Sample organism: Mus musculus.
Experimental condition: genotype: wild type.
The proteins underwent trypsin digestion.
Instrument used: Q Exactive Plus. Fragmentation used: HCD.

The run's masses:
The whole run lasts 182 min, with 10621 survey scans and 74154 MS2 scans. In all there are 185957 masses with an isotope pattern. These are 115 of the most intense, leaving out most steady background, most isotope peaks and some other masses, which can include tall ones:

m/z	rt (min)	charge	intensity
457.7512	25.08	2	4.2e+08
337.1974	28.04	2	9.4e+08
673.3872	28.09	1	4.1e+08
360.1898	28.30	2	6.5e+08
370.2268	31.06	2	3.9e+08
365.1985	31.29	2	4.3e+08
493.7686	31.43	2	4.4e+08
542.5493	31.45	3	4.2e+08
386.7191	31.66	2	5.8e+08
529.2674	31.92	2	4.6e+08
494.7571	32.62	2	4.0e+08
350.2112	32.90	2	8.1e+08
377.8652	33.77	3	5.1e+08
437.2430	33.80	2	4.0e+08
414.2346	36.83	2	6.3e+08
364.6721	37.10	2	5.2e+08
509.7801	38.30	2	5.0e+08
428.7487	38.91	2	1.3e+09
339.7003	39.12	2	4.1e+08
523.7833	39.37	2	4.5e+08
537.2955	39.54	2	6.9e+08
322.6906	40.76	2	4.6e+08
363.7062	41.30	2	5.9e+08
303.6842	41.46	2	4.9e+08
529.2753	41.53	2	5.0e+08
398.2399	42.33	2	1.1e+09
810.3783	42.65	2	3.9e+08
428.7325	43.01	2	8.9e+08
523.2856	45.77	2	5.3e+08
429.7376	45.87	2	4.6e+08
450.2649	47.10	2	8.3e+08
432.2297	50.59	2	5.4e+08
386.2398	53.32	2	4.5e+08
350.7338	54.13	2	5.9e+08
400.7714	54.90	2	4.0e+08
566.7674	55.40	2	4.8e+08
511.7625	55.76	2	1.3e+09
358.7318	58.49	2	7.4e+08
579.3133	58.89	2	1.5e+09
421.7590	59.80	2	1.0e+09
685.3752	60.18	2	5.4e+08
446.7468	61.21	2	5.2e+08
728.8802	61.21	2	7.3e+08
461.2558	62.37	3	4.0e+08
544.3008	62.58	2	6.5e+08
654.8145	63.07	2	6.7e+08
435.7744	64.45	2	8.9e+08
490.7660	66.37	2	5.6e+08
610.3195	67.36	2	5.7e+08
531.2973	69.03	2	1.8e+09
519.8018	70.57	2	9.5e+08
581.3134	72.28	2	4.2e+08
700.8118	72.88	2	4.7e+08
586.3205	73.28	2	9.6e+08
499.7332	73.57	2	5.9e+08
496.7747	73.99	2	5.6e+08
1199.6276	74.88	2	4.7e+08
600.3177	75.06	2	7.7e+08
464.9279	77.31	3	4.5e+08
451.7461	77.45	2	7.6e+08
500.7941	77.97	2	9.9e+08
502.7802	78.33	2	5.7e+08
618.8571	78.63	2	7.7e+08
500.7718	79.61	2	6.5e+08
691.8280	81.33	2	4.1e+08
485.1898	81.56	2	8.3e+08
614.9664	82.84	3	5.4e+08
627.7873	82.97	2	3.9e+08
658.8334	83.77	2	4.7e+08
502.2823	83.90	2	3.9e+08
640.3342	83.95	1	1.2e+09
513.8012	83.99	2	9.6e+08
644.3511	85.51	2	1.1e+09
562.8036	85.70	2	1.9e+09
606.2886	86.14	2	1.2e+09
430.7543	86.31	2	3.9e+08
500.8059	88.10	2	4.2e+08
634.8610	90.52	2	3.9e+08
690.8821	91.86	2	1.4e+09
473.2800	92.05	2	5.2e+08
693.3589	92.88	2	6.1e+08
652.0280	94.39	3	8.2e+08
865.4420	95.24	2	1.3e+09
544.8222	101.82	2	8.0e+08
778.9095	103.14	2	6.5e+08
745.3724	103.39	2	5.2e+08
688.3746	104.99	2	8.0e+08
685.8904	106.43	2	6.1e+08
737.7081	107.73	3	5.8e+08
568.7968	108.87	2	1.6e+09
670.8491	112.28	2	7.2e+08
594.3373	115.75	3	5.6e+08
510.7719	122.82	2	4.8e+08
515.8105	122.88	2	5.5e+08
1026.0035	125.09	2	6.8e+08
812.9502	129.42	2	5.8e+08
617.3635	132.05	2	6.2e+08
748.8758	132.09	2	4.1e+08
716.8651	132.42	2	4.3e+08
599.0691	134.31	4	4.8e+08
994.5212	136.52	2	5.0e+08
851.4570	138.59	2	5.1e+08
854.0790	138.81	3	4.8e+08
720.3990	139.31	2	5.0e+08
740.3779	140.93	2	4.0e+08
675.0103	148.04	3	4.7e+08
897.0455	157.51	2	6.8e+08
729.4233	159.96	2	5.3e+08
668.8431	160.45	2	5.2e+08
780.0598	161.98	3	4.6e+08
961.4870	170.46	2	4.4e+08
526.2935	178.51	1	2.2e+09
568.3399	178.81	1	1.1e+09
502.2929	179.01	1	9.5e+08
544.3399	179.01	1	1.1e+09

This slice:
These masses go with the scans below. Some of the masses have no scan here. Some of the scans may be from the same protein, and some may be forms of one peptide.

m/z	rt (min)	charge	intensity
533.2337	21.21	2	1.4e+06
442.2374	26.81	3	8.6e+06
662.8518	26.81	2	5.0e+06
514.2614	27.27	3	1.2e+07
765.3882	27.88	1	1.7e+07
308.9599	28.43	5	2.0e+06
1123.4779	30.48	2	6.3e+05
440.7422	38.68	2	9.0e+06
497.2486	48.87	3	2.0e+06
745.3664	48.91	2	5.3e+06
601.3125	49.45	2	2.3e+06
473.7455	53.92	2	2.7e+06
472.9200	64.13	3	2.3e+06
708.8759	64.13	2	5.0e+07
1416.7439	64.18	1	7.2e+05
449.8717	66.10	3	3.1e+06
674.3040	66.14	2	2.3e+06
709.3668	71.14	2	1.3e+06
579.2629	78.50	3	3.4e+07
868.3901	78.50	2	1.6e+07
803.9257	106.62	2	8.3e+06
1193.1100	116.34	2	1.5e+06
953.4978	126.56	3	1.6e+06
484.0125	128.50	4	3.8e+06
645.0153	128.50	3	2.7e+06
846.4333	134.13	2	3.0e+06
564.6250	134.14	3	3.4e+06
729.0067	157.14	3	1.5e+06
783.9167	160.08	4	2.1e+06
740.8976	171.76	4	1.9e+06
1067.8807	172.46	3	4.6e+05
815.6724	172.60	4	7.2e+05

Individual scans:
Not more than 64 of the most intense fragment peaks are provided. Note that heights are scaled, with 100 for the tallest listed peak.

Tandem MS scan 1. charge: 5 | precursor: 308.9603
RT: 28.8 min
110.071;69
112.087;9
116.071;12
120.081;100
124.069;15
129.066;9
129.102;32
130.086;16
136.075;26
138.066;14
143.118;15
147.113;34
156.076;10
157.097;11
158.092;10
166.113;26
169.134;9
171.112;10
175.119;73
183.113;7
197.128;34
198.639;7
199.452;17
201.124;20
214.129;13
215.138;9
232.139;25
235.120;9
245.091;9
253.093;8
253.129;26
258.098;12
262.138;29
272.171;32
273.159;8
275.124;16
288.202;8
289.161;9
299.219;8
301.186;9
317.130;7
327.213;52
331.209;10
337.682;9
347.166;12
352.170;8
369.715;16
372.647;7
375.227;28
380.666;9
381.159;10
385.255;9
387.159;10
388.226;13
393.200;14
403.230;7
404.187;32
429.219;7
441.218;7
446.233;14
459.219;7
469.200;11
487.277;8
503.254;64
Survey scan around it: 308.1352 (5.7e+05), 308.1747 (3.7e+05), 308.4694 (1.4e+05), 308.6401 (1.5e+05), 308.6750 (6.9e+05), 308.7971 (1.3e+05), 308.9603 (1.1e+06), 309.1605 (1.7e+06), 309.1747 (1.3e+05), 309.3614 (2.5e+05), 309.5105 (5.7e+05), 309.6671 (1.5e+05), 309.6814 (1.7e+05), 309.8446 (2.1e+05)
Match: HHVLHDQEVDRR
Match probability: 0.99
Protein: 2-oxoglutarate dehydrogenase-like, mitochondrial (Ogdhl, B2RXT3)
Explained peaks: 110.071 is Imm-H, 112.087 is Imm-R-17, 138.066 is b2^2+, 158.092 is y1-17, 166.113 is y2^2+, 175.119 is y1, 273.159 is y4^2+, 275.124 is b2, 337.682 is y5^2+, 352.170 is y8^3+, 393.200 is y6-17^2+, 404.187 is b10^3+, 429.219 is y3-17, 459.219 is y7^2+, 487.277 is b4

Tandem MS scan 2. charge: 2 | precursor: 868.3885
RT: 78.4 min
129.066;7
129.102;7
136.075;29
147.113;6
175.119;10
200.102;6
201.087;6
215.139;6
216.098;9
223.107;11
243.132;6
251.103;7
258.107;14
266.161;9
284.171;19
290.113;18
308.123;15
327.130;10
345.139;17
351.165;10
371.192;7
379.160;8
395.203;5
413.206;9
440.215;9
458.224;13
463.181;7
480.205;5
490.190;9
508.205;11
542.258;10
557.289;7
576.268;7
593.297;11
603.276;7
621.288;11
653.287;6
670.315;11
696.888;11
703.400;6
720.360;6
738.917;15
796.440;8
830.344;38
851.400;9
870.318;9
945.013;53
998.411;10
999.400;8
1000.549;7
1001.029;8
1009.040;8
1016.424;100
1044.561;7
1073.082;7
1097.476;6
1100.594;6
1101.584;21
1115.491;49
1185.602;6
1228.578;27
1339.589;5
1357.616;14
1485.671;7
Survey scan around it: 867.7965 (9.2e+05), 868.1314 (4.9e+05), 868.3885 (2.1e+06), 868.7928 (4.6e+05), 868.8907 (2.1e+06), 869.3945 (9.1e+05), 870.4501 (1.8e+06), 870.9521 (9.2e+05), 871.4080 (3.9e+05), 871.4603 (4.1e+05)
Match: YSGAELVWC[Carbamidomethyl]QEEHK
Match probability: 0.99
Protein: 2-oxoglutarate dehydrogenase-like, mitochondrial (Ogdhl, B2RXT3)
Explained peaks: 129.066 is int GA, 129.102 is y1-18, 136.075 is Imm-Y, 147.113 is y1, 201.087 is int AE, 215.139 is int EL-28, 216.098 is int SGA, 223.107 is a2, 243.132 is int EL, 251.103 is b2, 258.107 is int QE, 266.161 is y2-18, 284.171 is y2, 290.113 is b3-18, 308.123 is b3, 345.139 is int SGAE, 351.165 is a4, 371.192 is int GAEL, 379.160 is b4, 395.203 is y3-18, 480.205 is a5, 490.190 is b5-18, 508.205 is b5, 542.258 is y4, 603.276 is b6-18, 621.288 is b6, 653.287 is y5-17, 670.315 is y5, 720.360 is b7, 830.344 is y6, 998.411 is y7-18, 999.400 is y7-17, 1016.424 is y7, 1097.476 is y8-18, 1115.491 is y8, 1228.578 is y9, 1357.616 is y10, 1485.671 is y12

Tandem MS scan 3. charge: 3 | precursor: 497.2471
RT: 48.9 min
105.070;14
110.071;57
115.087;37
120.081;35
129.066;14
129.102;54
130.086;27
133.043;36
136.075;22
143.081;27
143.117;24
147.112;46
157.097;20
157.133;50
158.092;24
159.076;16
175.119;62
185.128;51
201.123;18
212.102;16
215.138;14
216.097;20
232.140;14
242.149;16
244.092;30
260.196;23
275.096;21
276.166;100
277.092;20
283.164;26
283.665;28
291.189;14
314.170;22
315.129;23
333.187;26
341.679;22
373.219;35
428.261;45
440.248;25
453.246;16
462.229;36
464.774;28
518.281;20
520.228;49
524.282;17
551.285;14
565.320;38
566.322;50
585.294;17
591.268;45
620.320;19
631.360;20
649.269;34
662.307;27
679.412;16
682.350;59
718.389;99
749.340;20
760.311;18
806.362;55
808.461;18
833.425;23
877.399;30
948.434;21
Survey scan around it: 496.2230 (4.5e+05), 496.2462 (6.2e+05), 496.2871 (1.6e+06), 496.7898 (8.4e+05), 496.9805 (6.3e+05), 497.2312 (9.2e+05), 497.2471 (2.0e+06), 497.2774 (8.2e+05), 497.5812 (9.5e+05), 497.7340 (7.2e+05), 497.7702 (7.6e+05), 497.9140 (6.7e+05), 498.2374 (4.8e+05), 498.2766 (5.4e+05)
Match: AASAAGLAAGSAEETGR
Match probability: 0.99
Protein: LanC-like protein 2 (Lancl2, Q9JJK2)
Explained peaks: 115.087 is a2, 143.081 is b2, 158.092 is y1-17, 175.119 is y1, 212.102 is b3-18, 216.097 is int AGS, 232.140 is y2, 242.149 is int AGL, 333.187 is y3, 462.229 is y4, 524.282 is b7-18, 591.268 is y5, 662.307 is y6, 749.340 is y7, 806.362 is y8, 877.399 is y9, 948.434 is y10

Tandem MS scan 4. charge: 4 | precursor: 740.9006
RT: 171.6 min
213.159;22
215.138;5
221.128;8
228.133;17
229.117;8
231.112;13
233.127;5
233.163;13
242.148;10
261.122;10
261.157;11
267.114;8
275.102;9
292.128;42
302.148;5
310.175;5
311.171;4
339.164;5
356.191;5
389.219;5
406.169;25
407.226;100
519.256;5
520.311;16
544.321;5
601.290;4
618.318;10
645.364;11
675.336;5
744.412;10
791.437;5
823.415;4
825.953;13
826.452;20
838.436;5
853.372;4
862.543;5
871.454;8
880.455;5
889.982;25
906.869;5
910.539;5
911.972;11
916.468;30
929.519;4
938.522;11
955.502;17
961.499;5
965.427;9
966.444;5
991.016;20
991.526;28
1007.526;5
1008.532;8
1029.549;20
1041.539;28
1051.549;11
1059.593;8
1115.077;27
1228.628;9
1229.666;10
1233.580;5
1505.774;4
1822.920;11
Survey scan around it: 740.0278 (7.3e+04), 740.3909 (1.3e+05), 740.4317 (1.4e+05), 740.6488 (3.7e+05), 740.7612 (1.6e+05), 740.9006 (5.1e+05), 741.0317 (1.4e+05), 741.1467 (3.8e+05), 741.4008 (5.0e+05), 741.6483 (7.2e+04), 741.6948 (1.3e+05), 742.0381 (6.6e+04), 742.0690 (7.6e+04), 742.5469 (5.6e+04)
Match: LVYQNIFTAMQAMIRAMDTLKIPYK at M+1
Match probability: 0.99
Protein: Guanine nucleotide-binding protein G(q) subunit alpha (Gnaq, P21279)
Explained peaks: 213.159 is b2, 215.138 is int TL, 228.133 is int NI, 233.127 is int PY-28, 233.163 is int IF-28, 261.122 is int PY, 261.157 is int IF, 292.128 is int YQ, 310.175 is y2, 356.191 is int QNI, 389.219 is y3-18, 406.169 is int YQN, 407.226 is y3, 519.256 is int YQNI, 520.311 is y4, 601.290 is b5-17, 618.318 is b5, 825.953 is y14^2+, 826.452 is y14^2+ M+1, 862.543 is y7, 889.982 is y15^2+, 916.468 is y23^3+, 955.502 is y16^2+, 961.499 is b8-18, 991.016 is y17^2+, 991.526 is y17^2+ M+1, 1041.539 is y18^2+, 1115.077 is y19^2+, 1228.628 is y21^2+

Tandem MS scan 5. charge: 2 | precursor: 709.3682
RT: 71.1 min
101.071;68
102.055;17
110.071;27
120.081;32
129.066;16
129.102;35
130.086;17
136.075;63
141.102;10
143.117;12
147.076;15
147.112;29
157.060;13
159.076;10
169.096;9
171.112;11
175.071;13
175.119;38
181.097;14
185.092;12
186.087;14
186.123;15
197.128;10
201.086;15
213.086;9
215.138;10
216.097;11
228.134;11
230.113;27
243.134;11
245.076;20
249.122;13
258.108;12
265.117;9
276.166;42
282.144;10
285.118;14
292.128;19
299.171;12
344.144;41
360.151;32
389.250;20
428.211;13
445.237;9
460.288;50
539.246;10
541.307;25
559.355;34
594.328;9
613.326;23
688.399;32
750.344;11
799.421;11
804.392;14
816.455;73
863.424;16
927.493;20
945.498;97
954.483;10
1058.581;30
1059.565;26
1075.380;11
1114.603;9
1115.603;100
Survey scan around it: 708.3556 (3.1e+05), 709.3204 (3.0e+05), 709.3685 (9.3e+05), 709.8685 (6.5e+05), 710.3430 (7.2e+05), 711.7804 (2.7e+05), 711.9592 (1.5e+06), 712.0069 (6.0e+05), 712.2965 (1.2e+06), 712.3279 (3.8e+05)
Match: SSQGLEQQ[Deamidated]VAITR
Match probability: 0.98
Protein: 2-oxoglutarate dehydrogenase-like, mitochondrial (Ogdhl, B2RXT3)
Explained peaks: 101.071 is Imm-Q, 102.055 is Imm-E, 143.117 is int GL-28, 147.076 is a2, 157.060 is b2-18, 171.112 is int GL, 175.071 is b2, 175.119 is y1, 186.087 is int QG, 197.128 is int IT-18, 215.138 is int IT, 216.097 is int SQ, 230.113 is int EQ-28, 243.134 is int LE, 258.108 is int EQ, 276.166 is y2, 285.118 is b3-18, 299.171 is int QGL, 360.151 is b4, 389.250 is y3, 428.211 is int QGLE, 460.288 is y4, 559.355 is y5, 613.326 is y11-18^2+, 688.399 is y6, 816.455 is y7, 927.493 is y8-18, 945.498 is y8, 1058.581 is y9, 1115.603 is y10

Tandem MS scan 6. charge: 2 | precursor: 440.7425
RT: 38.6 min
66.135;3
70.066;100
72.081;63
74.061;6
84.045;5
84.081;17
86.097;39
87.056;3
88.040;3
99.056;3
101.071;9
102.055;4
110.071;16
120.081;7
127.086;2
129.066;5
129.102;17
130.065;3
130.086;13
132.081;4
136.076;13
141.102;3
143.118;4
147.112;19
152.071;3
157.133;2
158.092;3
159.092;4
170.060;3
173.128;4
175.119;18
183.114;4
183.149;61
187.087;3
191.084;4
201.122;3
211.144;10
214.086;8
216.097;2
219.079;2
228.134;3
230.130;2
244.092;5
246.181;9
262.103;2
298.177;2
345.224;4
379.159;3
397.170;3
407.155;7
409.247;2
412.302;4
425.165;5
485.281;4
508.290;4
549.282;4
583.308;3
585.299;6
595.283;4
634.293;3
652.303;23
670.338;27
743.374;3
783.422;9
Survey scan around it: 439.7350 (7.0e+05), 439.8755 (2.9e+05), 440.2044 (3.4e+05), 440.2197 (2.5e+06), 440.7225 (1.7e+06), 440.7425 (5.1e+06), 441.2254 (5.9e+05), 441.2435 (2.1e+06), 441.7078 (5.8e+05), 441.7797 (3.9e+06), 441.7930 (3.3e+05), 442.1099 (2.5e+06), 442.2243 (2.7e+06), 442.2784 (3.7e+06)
Match: PISSSYVK
Match probability: 0.98
Protein: ATP-dependent 6-phosphofructokinase, liver type (Pfkl, P12382)
Explained peaks: 70.066 is Imm-P, 72.081 is Imm-V, 84.081 is Imm-K-17, 86.097 is Imm-L/I, 129.102 is y1-18, 130.086 is y1-17, 136.076 is Imm-Y, 147.112 is y1, 173.128 is int IS-28, 183.114 is int IS-18, 183.149 is a2, 201.122 is int IS, 211.144 is b2, 244.092 is int SSS-18, 246.181 is y2, 262.103 is int SSS, 298.177 is b3, 409.247 is y3, 425.165 is int SSSY, 583.308 is y5, 670.338 is y6, 783.422 is y7

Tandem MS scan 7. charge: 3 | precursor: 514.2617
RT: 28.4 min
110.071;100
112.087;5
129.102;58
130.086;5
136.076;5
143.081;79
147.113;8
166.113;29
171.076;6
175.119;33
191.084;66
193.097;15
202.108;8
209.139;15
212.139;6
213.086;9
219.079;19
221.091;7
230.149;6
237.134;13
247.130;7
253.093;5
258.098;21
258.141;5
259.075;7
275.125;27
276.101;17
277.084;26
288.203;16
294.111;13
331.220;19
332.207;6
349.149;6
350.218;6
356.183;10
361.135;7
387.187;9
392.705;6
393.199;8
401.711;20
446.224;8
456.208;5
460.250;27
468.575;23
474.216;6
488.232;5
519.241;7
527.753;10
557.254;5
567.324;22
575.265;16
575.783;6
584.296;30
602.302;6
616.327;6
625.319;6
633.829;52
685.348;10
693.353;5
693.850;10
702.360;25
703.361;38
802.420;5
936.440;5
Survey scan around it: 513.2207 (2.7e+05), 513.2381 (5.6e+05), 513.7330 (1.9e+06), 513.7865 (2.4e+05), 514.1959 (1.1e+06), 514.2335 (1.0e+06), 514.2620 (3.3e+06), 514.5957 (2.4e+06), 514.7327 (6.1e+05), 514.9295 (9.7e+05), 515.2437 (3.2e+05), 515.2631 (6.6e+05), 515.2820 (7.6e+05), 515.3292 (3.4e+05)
The same neutral mass as scan 1, in a different charge state and at about the same time. Shared peaks include scan 1's b2, y1 and y2^2+.
Match: HHVLHDQEVDRR
Match probability: 0.99
Protein: 2-oxoglutarate dehydrogenase-like, mitochondrial (Ogdhl, B2RXT3)
Explained peaks: 110.071 is Imm-H, 112.087 is Imm-R-17, 166.113 is y2^2+, 175.119 is y1, 247.130 is a2, 275.125 is b2, 331.220 is y2, 350.218 is int HVL, 356.183 is b3-18, 392.705 is y6-18^2+, 393.199 is y6-17^2+, 401.711 is y6^2+, 468.575 is y11^3+, 519.241 is y8-17^2+, 527.753 is y8^2+, 575.783 is y9-17^2+, 584.296 is y9^2+, 625.319 is y10-17^2+, 633.829 is y10^2+, 693.353 is y11-18^2+, 693.850 is y11-17^2+, 702.360 is y11^2+, 802.420 is y6

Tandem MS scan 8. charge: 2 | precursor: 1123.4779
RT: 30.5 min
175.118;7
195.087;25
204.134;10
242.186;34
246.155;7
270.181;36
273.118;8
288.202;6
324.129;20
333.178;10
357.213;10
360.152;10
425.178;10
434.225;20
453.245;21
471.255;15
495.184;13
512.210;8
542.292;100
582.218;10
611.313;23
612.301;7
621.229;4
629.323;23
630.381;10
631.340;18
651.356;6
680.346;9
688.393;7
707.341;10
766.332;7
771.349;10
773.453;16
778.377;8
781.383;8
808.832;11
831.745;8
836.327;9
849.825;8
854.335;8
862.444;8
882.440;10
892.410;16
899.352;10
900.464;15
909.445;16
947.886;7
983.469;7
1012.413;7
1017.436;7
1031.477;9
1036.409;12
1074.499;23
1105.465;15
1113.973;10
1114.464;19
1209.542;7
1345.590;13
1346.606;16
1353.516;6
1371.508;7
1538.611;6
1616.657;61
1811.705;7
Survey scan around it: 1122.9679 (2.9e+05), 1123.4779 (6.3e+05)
Match: GHETSGNTDHSTENAC[Carbamidomethyl]LTEGK at M+1
Match probability: 0.99
Protein: Tectonin beta-propeller repeat-containing protein 1 (Tecpr1, Q80VP0)
Explained peaks: 195.087 is b2, 204.134 is y2, 273.118 is int GNT, 324.129 is b3, 333.178 is y3, 360.152 is int TSGN, 425.178 is b4, 434.225 is y4, 512.210 is b5, 707.341 is y6, 778.377 is y7, 849.825 is b16^2+, 899.352 is b9, 947.886 is b18-18^2+, 1012.413 is b19-18^2+, 1036.409 is b10, 1113.973 is precursor-18^2+, 1114.464 is precursor-17^2+, 1209.542 is y11, 1346.606 is y12, 1538.611 is b15

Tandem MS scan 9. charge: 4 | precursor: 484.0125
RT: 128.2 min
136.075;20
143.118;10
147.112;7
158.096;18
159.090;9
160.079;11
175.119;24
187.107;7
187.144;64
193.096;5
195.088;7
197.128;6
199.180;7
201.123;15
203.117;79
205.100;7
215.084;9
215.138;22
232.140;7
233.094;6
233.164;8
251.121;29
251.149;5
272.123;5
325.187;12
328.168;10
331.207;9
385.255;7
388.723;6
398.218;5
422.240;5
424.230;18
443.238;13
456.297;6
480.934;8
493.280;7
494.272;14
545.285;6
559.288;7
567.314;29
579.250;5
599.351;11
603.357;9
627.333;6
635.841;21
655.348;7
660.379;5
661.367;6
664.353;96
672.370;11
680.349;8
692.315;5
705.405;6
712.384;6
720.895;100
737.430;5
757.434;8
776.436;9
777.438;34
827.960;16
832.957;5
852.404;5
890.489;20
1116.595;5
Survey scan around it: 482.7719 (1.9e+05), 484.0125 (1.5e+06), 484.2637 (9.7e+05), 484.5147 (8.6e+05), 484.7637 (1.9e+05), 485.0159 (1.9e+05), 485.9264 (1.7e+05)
Match: FMTLLGHSRPIWYVGR
Match probability: 0.99
Protein: 2-oxoglutarate dehydrogenase-like, mitochondrial (Ogdhl, B2RXT3)
Explained peaks: 136.075 is Imm-Y, 159.090 is Imm-W, 175.119 is y1, 187.144 is int TL-28, 195.088 is int GH, 197.128 is int TL-18, 205.100 is int MT-28, 215.084 is int MT-18, 215.138 is int TL, 232.140 is y2, 233.094 is int MT, 251.121 is a2, 331.207 is y3, 424.230 is y10^3+, 443.238 is y11^3+, 480.934 is y12^3+, 494.272 is y4, 567.314 is y9^2+, 635.841 is y10^2+, 655.348 is y11-18^2+, 664.353 is y11^2+, 680.349 is y5, 712.384 is y12-17^2+, 720.895 is y12^2+, 777.438 is y13^2+, 827.960 is y14^2+, 890.489 is y7, 1116.595 is y9-17

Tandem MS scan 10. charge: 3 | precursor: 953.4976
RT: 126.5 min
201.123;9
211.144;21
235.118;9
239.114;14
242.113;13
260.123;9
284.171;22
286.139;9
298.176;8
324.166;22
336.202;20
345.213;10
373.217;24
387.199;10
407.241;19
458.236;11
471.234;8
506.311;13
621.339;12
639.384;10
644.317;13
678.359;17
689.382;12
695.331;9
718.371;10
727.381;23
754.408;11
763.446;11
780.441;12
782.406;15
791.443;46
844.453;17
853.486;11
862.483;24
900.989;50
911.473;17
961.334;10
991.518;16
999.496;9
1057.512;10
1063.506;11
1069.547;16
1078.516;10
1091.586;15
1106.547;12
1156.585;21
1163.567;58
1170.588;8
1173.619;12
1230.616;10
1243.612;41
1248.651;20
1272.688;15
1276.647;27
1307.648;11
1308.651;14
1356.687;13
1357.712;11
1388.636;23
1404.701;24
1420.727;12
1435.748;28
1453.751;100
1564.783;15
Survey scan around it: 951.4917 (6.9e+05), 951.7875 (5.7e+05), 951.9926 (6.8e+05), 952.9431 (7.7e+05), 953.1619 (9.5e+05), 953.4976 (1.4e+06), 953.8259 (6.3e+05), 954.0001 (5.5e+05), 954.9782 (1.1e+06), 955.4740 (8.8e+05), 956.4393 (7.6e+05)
Match: VVHAVDGIAEN[Deamidated]GIQPLSSSEVDELIHK at M+1
Match probability: 0.90
Protein: Paralemmin-1 (Palm, Q9Z0P4)
Explained peaks: 201.123 is int LS, 211.144 is int PL, 284.171 is y2, 286.139 is int AVD, 298.176 is int PLS, 336.202 is b3, 407.241 is b4, 506.311 is b5, 621.339 is b6, 639.384 is y5, 678.359 is b7, 718.371 is y13-18^2+, 727.381 is y13^2+, 754.408 is y6, 763.446 is a8, 782.406 is y14-18^2+, 791.443 is b8, 844.453 is b9-18, 853.486 is y7, 862.483 is b9, 991.518 is b10, 1069.547 is y9, 1106.547 is b11, 1156.585 is y10, 1163.567 is b12, 1243.612 is y11, 1248.651 is a13, 1276.647 is b13, 1356.687 is y12, 1404.701 is b14, 1435.748 is y13-18, 1453.751 is y13, 1564.783 is y14-17

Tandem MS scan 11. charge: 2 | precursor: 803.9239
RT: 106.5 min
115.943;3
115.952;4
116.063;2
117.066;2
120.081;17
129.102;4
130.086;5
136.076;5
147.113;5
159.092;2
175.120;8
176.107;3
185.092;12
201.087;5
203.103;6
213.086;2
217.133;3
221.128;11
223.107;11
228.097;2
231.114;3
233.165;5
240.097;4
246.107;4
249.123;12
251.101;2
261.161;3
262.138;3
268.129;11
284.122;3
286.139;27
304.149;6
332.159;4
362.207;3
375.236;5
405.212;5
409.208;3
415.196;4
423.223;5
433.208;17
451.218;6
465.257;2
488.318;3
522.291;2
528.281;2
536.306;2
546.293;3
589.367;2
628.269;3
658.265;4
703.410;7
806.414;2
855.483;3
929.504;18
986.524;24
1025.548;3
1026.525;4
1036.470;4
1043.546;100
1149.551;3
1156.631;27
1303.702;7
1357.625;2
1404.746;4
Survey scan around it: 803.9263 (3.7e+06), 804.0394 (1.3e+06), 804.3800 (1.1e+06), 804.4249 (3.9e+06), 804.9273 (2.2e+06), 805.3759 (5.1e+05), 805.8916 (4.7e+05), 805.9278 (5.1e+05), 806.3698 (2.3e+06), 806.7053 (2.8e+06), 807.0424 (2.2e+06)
Match: TTTFIGGPENTLSLR
Match probability: 0.99
Protein: 2-oxoglutarate dehydrogenase-like, mitochondrial (Ogdhl, B2RXT3)
Explained peaks: 120.081 is Imm-F, 175.120 is y1, 185.092 is b2-18, 203.103 is b2, 221.128 is int TF-28, 231.114 is int TF-18, 233.165 is int FI-28, 249.123 is int TF, 261.161 is int FI, 284.122 is int GPE, 286.139 is b3-18, 304.149 is b3, 362.207 is int TFI, 375.236 is y3, 423.223 is a4, 433.208 is b4-18, 451.218 is b4, 465.257 is y8^2+, 488.318 is y4, 546.293 is b5-18, 589.367 is y5, 703.410 is y6, 929.504 is y8, 986.524 is y9, 1026.525 is y10-17, 1043.546 is y10, 1156.631 is y11, 1303.702 is y12, 1404.746 is y13

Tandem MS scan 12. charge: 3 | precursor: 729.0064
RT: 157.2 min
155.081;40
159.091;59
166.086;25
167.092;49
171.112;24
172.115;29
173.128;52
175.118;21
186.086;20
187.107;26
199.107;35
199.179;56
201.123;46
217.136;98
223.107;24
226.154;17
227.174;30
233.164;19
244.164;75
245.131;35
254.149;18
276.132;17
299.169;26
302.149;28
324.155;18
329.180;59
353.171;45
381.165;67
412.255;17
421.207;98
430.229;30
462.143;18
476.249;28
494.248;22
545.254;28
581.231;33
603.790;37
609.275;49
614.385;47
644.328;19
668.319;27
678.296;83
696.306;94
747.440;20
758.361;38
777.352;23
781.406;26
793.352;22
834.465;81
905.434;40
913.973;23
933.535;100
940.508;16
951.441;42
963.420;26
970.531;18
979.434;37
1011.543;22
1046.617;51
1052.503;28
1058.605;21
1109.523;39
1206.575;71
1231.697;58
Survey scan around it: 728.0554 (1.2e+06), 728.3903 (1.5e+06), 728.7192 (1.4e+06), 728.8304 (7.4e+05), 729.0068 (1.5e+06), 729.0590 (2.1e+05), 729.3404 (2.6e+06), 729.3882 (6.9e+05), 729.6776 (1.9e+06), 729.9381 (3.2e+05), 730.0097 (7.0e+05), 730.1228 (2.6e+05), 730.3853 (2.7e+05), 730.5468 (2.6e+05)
Match: H[Carbamidomethyl]WLDSPWPGFFNVDGEPK
Match probability: 0.45
Other contenders: [Carbamidomethyl]-HWLDSPWPGFFNVDGEPK (0.30)
Same sequence; the site is what is uncertain.
Protein: 2-oxoglutarate dehydrogenase-like, mitochondrial (Ogdhl, B2RXT3), if the peptide is right
Explained peaks for the leading candidate: 159.091 is Imm-W, 167.092 is a1, 187.107 is y3^2+, 226.154 is y2-18, 244.164 is y2, 302.149 is int PGF, 353.171 is a2, 381.165 is b2, 430.229 is y4, 494.248 is b3, 545.254 is y5, 603.790 is y11^2+, 609.275 is b4, 644.328 is y6, 678.296 is b5-18, 696.306 is b5, 758.361 is y7, 793.352 is b6, 905.434 is y8, 951.441 is a7, 979.434 is b7, 1052.503 is y9, 1109.523 is y10, 1206.575 is y11

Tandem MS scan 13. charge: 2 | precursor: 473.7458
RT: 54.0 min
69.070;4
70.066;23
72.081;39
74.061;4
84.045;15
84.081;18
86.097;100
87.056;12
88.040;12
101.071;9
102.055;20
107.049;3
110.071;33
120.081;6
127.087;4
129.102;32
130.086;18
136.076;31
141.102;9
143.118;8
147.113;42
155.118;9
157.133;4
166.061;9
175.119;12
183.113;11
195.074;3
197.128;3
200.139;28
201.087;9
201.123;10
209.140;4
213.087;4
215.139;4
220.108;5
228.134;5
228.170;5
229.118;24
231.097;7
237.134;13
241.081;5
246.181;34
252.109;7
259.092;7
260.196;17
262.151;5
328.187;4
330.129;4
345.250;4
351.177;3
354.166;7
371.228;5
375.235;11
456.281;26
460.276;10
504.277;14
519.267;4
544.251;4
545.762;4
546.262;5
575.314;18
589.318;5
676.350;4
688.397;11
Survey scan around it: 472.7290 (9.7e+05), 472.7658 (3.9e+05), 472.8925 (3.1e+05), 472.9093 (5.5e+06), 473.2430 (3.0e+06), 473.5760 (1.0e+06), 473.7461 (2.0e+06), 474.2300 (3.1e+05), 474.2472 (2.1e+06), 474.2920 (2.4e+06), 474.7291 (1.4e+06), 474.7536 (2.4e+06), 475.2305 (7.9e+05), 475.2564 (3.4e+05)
Match: EELAELSR
Match probability: 0.99
Protein: Tetratricopeptide repeat protein 19, mitochondrial (Ttc19, Q8CC21)
Explained peaks: 84.045 is Imm-E-18, 86.097 is Imm-L/I, 102.055 is a1, 175.119 is y1, 231.097 is a2, 241.081 is b2-18, 259.092 is b2, 262.151 is y2, 354.166 is b3-18, 375.235 is y3, 504.277 is y4, 575.314 is y5, 688.397 is y6

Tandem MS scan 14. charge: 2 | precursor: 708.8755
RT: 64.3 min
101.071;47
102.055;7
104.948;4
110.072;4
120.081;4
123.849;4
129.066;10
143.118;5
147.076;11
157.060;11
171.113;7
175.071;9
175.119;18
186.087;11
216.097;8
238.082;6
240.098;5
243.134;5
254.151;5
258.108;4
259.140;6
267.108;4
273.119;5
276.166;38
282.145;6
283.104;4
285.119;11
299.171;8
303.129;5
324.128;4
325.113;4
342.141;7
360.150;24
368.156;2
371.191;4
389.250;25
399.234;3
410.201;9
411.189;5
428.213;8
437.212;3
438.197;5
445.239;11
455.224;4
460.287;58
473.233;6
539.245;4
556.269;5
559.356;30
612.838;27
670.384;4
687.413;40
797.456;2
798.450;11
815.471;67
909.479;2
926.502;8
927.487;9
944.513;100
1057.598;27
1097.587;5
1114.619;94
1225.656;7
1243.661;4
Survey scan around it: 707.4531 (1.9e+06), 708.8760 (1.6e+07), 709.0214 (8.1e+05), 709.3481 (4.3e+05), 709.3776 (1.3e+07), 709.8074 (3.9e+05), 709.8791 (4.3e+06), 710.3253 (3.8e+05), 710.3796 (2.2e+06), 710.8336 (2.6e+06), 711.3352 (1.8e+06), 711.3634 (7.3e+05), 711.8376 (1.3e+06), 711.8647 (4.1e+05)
Relative to scan 5, this peptide measures about 0.99 Da lighter. The peaks in common include that scan's b2, b4, y1, y2, y3, y4 and y5. Moved by the same mass: scan 5's y6 to 687.413, y7 to 815.471, y8 to 944.513, y9 to 1057.598, y10 to 1114.619.
Match: SSQGLEQQVAITR
Match probability: 0.99
Protein: 2-oxoglutarate dehydrogenase-like, mitochondrial (Ogdhl, B2RXT3)
Explained peaks: 101.071 is Imm-Q, 102.055 is Imm-E, 143.118 is int GL-28, 147.076 is a2, 157.060 is b2-18, 171.113 is int GL, 175.071 is b2, 175.119 is y1, 186.087 is int QG, 216.097 is int SQ, 240.098 is int EQ-18, 243.134 is int LE, 258.108 is int EQ, 259.140 is y2-17, 273.119 is int SQG, 276.166 is y2, 285.119 is b3-18, 299.171 is int QGL, 303.129 is b3, 342.141 is b4-18, 360.150 is b4, 371.191 is int LEQ, 389.250 is y3, 399.234 is y7-18^2+, 428.213 is int QGLE, 445.239 is a5, 455.224 is b5-18, 460.287 is y4, 473.233 is b5, 559.356 is y5, 612.838 is y11-18^2+, 670.384 is y6-17, 687.413 is y6, 797.456 is y7-18, 798.450 is y7-17, 815.471 is y7, 926.502 is y8-18, 927.487 is y8-17, 944.513 is y8, 1057.598 is y9, 1097.587 is y10-17, 1114.619 is y10, 1225.656 is y11-17

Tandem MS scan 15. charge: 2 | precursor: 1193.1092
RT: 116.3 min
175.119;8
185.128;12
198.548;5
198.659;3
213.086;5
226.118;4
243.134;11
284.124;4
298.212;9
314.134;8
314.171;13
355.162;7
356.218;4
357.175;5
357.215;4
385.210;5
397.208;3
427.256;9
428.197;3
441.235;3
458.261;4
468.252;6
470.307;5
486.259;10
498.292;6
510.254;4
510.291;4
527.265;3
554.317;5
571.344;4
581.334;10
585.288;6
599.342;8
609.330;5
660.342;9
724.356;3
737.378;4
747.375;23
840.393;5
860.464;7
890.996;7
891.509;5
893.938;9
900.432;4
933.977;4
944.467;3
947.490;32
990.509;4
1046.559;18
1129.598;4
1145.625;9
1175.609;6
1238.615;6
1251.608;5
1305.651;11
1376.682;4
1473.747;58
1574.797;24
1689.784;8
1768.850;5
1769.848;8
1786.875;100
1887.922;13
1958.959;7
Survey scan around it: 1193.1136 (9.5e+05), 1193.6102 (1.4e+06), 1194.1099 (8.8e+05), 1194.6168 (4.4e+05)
Match: ALLEATPDTPAC[Carbamidomethyl]VVSLSGNQSVR
Match probability: 0.99
Protein: ATP-dependent 6-phosphofructokinase, liver type (Pfkl, P12382)
Explained peaks: 175.119 is y1, 185.128 is b2, 213.086 is int PD, 243.134 is int LE, 298.212 is b3, 314.134 is int TPD, 314.171 is int LEA, 356.218 is int LLE, 427.256 is b4, 428.197 is int PAC[Carbamidomethyl]V, 498.292 is b5, 527.265 is int PAC[Carbamidomethyl]VV, 571.344 is a6, 581.334 is b6-18, 599.342 is b6, 660.342 is y6, 737.378 is y14^2+, 747.375 is y7, 860.464 is y8, 893.938 is y17^2+, 944.467 is y18^2+, 947.490 is y9, 1046.559 is y10, 1145.625 is y11, 1305.651 is y12, 1473.747 is y14, 1574.797 is y15, 1768.850 is y17-18, 1769.848 is y17-17, 1786.875 is y17, 1887.922 is y18, 1958.959 is y19

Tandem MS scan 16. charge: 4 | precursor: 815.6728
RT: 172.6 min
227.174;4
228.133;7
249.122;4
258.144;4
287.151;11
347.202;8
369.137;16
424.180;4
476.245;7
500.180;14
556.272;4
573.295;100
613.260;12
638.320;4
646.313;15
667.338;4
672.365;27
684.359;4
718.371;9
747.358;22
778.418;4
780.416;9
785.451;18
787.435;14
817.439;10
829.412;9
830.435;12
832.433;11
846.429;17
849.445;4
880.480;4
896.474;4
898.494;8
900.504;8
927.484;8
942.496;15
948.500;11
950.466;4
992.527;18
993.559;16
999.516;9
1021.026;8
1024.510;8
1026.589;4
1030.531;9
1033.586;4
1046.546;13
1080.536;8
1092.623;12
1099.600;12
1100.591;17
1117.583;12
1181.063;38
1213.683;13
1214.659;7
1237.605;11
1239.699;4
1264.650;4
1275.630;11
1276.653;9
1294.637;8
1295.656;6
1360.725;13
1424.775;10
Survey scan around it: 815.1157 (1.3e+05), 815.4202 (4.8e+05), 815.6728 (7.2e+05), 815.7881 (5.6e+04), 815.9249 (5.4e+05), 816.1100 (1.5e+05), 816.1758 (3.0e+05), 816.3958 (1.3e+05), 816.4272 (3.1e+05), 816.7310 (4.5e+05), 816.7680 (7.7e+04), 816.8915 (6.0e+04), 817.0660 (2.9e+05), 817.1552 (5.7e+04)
Match: no peptide assigned

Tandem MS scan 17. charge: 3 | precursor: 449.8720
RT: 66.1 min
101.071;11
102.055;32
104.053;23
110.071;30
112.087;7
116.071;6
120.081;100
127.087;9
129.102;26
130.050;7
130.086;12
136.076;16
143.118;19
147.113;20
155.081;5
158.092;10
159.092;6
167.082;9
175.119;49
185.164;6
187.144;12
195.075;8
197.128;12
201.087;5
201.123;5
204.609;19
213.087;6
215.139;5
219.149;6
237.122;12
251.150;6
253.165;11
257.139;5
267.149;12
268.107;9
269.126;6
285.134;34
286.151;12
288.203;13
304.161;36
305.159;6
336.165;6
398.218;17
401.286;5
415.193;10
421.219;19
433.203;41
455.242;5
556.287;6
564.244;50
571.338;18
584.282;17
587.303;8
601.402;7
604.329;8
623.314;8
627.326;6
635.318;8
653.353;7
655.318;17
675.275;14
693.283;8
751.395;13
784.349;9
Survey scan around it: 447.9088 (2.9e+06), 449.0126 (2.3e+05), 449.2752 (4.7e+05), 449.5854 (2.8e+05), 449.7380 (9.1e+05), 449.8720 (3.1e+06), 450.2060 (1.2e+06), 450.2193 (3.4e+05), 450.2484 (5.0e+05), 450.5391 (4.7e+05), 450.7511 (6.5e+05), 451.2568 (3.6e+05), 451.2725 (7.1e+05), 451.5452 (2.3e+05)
Match: FHLGEAEMEER
Match probability: 0.99
Protein: LanC-like protein 2 (Lancl2, Q9JJK2)
Explained peaks: 102.055 is Imm-E, 104.053 is Imm-M, 110.071 is Imm-H, 112.087 is Imm-R-17, 120.081 is Imm-F, 158.092 is y1-17, 175.119 is y1, 201.087 is int EA, 251.150 is int HL, 257.139 is a2, 285.134 is b2, 286.151 is y2-18, 304.161 is y2, 398.218 is b3, 415.193 is y3-18, 433.203 is y3, 455.242 is b4, 556.287 is a5, 564.244 is y4, 584.282 is b5, 627.326 is a6, 655.318 is b6, 675.275 is y5-18, 693.283 is y5

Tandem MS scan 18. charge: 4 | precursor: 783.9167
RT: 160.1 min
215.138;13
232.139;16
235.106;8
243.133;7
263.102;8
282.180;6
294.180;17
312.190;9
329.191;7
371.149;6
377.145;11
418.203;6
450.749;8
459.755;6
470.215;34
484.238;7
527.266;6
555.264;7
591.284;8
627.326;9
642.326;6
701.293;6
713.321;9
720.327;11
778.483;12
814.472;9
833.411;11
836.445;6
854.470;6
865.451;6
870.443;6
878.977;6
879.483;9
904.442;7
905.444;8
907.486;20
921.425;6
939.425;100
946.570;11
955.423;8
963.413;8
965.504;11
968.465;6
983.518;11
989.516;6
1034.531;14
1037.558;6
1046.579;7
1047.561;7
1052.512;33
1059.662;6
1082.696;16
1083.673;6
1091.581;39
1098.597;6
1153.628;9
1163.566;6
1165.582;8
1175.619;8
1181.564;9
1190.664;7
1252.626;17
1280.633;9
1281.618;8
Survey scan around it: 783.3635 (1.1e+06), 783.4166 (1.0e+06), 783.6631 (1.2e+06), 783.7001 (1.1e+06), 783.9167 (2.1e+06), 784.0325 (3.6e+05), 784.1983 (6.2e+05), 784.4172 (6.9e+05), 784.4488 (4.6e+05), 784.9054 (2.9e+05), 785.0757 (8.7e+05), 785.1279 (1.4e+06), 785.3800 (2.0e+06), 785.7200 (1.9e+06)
Match: LVTSGPWLEVAPITLSDVSIIPESAHADGR at M+2
Match probability: 0.90
Protein: Tectonin beta-propeller repeat-containing protein 1 (Tecpr1, Q80VP0)
Explained peaks: 232.139 is y2, 282.180 is int API, 294.180 is int PIT-18, 312.190 is int PIT, 418.203 is y4, 470.215 is y9^2+, 555.264 is y5, 713.321 is y7, 854.470 is b8, 921.425 is y9-18, 939.425 is y9, 965.504 is b9-18, 983.518 is b9, 989.516 is y19^2+, 1052.512 is y10, 1153.628 is b11, 1165.582 is y11, 1252.626 is y12

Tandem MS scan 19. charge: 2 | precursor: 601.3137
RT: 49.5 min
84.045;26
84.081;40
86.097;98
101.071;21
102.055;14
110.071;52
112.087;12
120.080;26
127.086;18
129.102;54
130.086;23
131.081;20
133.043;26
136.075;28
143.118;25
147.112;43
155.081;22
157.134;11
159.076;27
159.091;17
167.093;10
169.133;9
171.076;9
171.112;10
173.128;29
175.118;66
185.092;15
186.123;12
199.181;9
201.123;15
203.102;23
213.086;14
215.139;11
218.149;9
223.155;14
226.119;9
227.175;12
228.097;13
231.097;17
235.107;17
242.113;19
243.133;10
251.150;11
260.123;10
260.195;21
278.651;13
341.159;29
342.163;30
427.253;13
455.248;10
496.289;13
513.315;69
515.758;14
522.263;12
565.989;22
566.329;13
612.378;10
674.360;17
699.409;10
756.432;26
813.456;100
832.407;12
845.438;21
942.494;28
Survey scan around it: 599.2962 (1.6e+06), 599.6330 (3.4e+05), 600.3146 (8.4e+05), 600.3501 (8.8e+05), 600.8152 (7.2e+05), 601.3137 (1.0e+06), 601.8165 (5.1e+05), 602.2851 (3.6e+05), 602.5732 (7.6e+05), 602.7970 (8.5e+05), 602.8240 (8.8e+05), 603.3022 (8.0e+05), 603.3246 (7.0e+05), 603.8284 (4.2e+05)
Match: SATEGGSVPQIR
Match probability: 0.99
Protein: Apoptosis-inducing factor 1, mitochondrial (Aifm1, Q9Z0X1)
Explained peaks: 84.045 is Imm-E-18, 86.097 is Imm-L/I, 101.071 is Imm-Q, 102.055 is Imm-E, 112.087 is Imm-R-17, 131.081 is a2, 159.076 is b2, 175.118 is y1, 242.113 is b3-18, 260.123 is b3, 496.289 is y4-17, 513.315 is y4, 612.378 is y5, 699.409 is y6, 756.432 is y7, 813.456 is y8, 942.494 is y9

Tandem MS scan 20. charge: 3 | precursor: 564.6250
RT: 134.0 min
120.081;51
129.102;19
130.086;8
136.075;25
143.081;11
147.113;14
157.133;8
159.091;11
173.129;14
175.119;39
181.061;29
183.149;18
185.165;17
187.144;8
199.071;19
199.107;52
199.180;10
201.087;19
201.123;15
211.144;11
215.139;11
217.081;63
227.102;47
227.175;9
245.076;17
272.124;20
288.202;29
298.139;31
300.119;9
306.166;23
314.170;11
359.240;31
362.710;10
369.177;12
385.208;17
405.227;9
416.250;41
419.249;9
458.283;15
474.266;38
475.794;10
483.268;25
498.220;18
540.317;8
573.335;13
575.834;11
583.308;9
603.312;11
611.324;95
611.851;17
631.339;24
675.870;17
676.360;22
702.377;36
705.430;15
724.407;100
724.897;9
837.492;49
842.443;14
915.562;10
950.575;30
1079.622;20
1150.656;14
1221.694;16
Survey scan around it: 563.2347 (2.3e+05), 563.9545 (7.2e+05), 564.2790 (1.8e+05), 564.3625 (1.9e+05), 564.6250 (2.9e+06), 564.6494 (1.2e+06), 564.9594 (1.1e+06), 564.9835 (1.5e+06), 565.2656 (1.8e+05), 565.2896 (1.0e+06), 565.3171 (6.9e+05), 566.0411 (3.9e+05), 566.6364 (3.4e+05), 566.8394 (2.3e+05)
Match: DEPEAAELILHDALR
Match probability: 0.99
Protein: Tetratricopeptide repeat protein 19, mitochondrial (Ttc19, Q8CC21)
Explained peaks: 143.081 is int AA, 175.119 is y1, 199.107 is int EP-28, 199.180 is int LI-28, 201.087 is int EA, 217.081 is a2, 227.102 is int EP, 227.175 is int LI, 245.076 is b2, 272.124 is int EAA, 288.202 is y2, 298.139 is int PEA, 306.166 is y5^2+, 314.170 is int AEL, 359.240 is y3, 362.710 is y6^2+, 369.177 is int PEAA, 385.208 is int AAEL, 419.249 is y7^2+, 474.266 is y4, 475.794 is y8^2+, 483.268 is y13^3+, 498.220 is int PEAAE, 540.317 is y9^2+, 575.834 is y10^2+, 611.324 is y5, 675.870 is y12^2+, 724.407 is y6, 837.492 is y7, 950.575 is y8, 1079.622 is y9, 1150.656 is y10, 1221.694 is y11

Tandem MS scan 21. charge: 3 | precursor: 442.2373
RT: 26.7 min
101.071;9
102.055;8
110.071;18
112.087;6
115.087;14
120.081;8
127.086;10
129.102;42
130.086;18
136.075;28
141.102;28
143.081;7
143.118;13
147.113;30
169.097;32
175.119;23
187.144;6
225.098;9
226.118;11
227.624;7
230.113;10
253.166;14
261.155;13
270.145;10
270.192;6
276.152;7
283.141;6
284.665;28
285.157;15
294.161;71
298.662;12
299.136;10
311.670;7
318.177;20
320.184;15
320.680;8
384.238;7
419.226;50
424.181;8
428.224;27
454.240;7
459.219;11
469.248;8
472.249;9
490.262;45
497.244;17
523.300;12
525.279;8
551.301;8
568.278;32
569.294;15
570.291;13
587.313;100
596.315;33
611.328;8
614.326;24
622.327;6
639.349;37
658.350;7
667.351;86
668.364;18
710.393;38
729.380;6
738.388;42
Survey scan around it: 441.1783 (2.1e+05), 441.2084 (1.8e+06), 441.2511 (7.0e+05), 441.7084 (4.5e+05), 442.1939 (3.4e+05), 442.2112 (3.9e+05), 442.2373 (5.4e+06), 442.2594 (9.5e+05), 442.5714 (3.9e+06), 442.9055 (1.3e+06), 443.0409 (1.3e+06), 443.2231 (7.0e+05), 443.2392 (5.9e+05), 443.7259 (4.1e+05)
Match: VGRDPAAAPATGNK
Match probability: 0.99
Protein: 2-oxoglutarate dehydrogenase-like, mitochondrial (Ogdhl, B2RXT3)
Explained peaks: 112.087 is Imm-R-17, 115.087 is int AA-28, 129.102 is a2, 130.086 is y1-17, 141.102 is int PA-28, 143.081 is int AA, 147.113 is y1, 169.097 is int PA, 230.113 is int ATG, 261.155 is y2, 270.145 is int PAT, 285.157 is y6-18^2+, 294.161 is y6^2+, 298.662 is b6^2+, 318.177 is y3, 419.226 is y4, 428.224 is b4, 472.249 is y5-18, 490.262 is y5, 525.279 is b5, 570.291 is y6-17, 587.313 is y6, 596.315 is b6, 658.350 is y7, 667.351 is b7, 710.393 is a8, 738.388 is b8

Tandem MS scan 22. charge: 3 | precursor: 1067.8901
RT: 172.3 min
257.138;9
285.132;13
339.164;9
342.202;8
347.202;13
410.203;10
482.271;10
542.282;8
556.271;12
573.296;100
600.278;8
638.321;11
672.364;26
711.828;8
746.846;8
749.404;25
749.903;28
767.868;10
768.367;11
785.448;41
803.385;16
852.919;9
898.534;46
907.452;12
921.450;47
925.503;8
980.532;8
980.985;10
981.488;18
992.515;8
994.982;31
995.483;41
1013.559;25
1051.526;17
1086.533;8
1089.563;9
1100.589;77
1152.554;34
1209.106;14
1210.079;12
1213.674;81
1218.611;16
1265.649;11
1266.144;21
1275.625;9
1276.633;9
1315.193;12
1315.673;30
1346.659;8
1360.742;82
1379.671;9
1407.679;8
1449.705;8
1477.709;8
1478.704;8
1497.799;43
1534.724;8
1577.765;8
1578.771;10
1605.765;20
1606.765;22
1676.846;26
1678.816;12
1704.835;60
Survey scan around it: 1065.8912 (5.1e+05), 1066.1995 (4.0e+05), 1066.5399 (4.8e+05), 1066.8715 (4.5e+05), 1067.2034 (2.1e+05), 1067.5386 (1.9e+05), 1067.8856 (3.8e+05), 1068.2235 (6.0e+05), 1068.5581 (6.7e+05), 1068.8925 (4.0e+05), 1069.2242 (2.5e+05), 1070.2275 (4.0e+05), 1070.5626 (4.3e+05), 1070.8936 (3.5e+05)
Match: IPDRPYSLFEGMAGAVHFLSDILVPETAR
Match probability: 0.99
Protein: LanC-like protein 2 (Lancl2, Q9JJK2)
Explained peaks: 257.138 is int HF-28, 285.132 is int HF, 342.202 is int DIL, 347.202 is y3, 482.271 is b4, 542.282 is y10-17^2+, 556.271 is y5-17, 573.296 is y5, 638.321 is b11^2+, 672.364 is y6, 749.404 is y13^2+, 749.903 is y13^2+ M+1, 767.868 is b14^2+, 768.367 is b14^2+ M+1, 785.448 is y7, 803.385 is b15^2+, 852.919 is b16^2+, 898.534 is y8, 921.450 is b17^2+, 992.515 is y19^2+, 994.982 is b18^2+, 995.483 is b18^2+ M+1, 1013.559 is y9, 1051.526 is b19^2+, 1086.533 is b20-17^2+, 1089.563 is b9, 1100.589 is y10, 1152.554 is b21^2+, 1209.106 is b22^2+, 1213.674 is y11, 1218.611 is b10, 1265.649 is b23^2+, 1266.144 is b23^2+ M+1, 1275.625 is b11, 1276.633 is b11 M+1, 1360.742 is y12, 1449.705 is a13, 1477.709 is b13, 1478.704 is b13 M+1, 1497.799 is y13, 1534.724 is b14, 1577.765 is a15, 1578.771 is a15 M+1, 1605.765 is b15, 1606.765 is b15 M+1, 1676.846 is a16, 1704.835 is b16

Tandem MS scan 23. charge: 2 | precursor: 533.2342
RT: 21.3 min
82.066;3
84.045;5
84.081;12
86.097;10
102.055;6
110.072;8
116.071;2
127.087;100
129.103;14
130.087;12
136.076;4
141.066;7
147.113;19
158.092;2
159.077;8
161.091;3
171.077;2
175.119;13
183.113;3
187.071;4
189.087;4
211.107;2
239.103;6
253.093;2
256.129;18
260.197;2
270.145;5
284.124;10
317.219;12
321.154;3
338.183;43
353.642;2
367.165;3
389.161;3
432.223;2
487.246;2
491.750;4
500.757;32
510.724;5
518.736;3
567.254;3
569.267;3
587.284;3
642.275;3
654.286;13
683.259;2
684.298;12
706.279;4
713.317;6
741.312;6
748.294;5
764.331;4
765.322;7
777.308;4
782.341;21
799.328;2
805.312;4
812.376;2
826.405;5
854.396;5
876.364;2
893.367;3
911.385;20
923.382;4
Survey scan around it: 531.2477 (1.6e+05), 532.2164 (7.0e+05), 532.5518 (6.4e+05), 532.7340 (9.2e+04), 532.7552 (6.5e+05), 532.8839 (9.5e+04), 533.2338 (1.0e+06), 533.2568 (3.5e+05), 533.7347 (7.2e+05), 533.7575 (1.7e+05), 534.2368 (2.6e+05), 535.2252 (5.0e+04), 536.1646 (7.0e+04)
Match: [Carbamidomethyl]-PEQSNDYR
Match probability: 0.85
Protein: GTP-binding protein Di-Ras2 (Diras2, Q5PR73) (or a close relative)
Explained peaks: 84.045 is Imm-E-18, 102.055 is Imm-E, 127.087 is a1, 136.076 is Imm-Y, 158.092 is y1-17, 175.119 is y1, 256.129 is a2, 284.124 is b2, 321.154 is y2-17, 338.183 is y2, 567.254 is y4, 654.286 is y5, 764.331 is y6-18, 765.322 is y6-17, 782.341 is y6, 893.367 is y7-18, 911.385 is y7

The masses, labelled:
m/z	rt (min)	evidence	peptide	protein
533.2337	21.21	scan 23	[Carbamidomethyl]-PEQSNDYR	Diras2 (or a close relative)
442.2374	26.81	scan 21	VGRDPAAAPATGNK	Ogdhl
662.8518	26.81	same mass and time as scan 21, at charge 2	VGRDPAAAPATGNK	Ogdhl
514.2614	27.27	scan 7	HHVLHDQEVDRR	Ogdhl
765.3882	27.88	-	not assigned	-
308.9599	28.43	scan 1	HHVLHDQEVDRR	Ogdhl
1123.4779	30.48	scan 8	GHETSGNTDHSTENAC[Carbamidomethyl]LTEGK at M+1	Tecpr1
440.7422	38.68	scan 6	PISSSYVK	Pfkl
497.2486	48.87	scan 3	AASAAGLAAGSAEETGR	Lancl2
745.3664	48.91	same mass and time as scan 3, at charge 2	AASAAGLAAGSAEETGR	Lancl2
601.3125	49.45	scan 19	SATEGGSVPQIR	Aifm1
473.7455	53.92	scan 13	EELAELSR	Ttc19
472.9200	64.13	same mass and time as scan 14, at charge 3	SSQGLEQQVAITR	Ogdhl
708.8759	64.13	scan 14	SSQGLEQQVAITR	Ogdhl
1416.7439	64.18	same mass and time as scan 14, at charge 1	SSQGLEQQVAITR	Ogdhl
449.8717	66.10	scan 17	FHLGEAEMEER	Lancl2
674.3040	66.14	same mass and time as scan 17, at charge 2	FHLGEAEMEER	Lancl2
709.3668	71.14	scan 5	SSQGLEQQ[Deamidated]VAITR	Ogdhl
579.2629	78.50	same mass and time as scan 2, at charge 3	YSGAELVWC[Carbamidomethyl]QEEHK	Ogdhl
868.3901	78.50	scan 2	YSGAELVWC[Carbamidomethyl]QEEHK	Ogdhl
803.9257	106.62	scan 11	TTTFIGGPENTLSLR	Ogdhl
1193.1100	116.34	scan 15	ALLEATPDTPAC[Carbamidomethyl]VVSLSGNQSVR	Pfkl
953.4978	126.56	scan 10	VVHAVDGIAEN[Deamidated]GIQPLSSSEVDELIHK at M+1	Palm
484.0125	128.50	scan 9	FMTLLGHSRPIWYVGR	Ogdhl
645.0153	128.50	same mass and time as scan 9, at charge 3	FMTLLGHSRPIWYVGR	Ogdhl
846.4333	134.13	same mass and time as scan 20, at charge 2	DEPEAAELILHDALR	Ttc19
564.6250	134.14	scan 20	DEPEAAELILHDALR	Ttc19
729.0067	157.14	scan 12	H[Carbamidomethyl]WLDSPWPGFFNVDGEPK (only a guess)	Ogdhl, if the peptide is right
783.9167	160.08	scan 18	LVTSGPWLEVAPITLSDVSIIPESAHADGR at M+2	Tecpr1
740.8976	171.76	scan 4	LVYQNIFTAMQAMIRAMDTLKIPYK at M+1	Gnaq
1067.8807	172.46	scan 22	IPDRPYSLFEGMAGAVHFLSDILVPETAR	Lancl2
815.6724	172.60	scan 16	not assigned	-

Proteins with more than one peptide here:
- Scans 1, 2, 5, 7, 9, 11, 14 and 21: 6 peptides of 2-oxoglutarate dehydrogenase-like, mitochondrial (Ogdhl, B2RXT3). These scans cover residues 177-191, 674-685, 903-915, 934-947 and 959-985 of its 1010 residues. Scan 12 may belong here too.
- Scans 3, 17 and 22: 3 peptides of LanC-like protein 2 (Lancl2, Q9JJK2). These scans cover residues 11-21, 33-49 and 410-438 of its 450 residues.
- Scans 6 and 15: 2 peptides of ATP-dependent 6-phosphofructokinase, liver type (Pfkl, P12382). These scans cover residues 273-280 and 323-345 of its 780 residues.
- Scans 8 and 18: 2 peptides of Tectonin beta-propeller repeat-containing protein 1 (Tecpr1, Q80VP0). These scans cover residues 448-468 and 925-954 of its 1166 residues.
- Scans 13 and 20: 2 peptides of Tetratricopeptide repeat protein 19, mitochondrial (Ttc19, Q8CC21). These scans cover residues 101-115 and 352-359 of its 365 residues.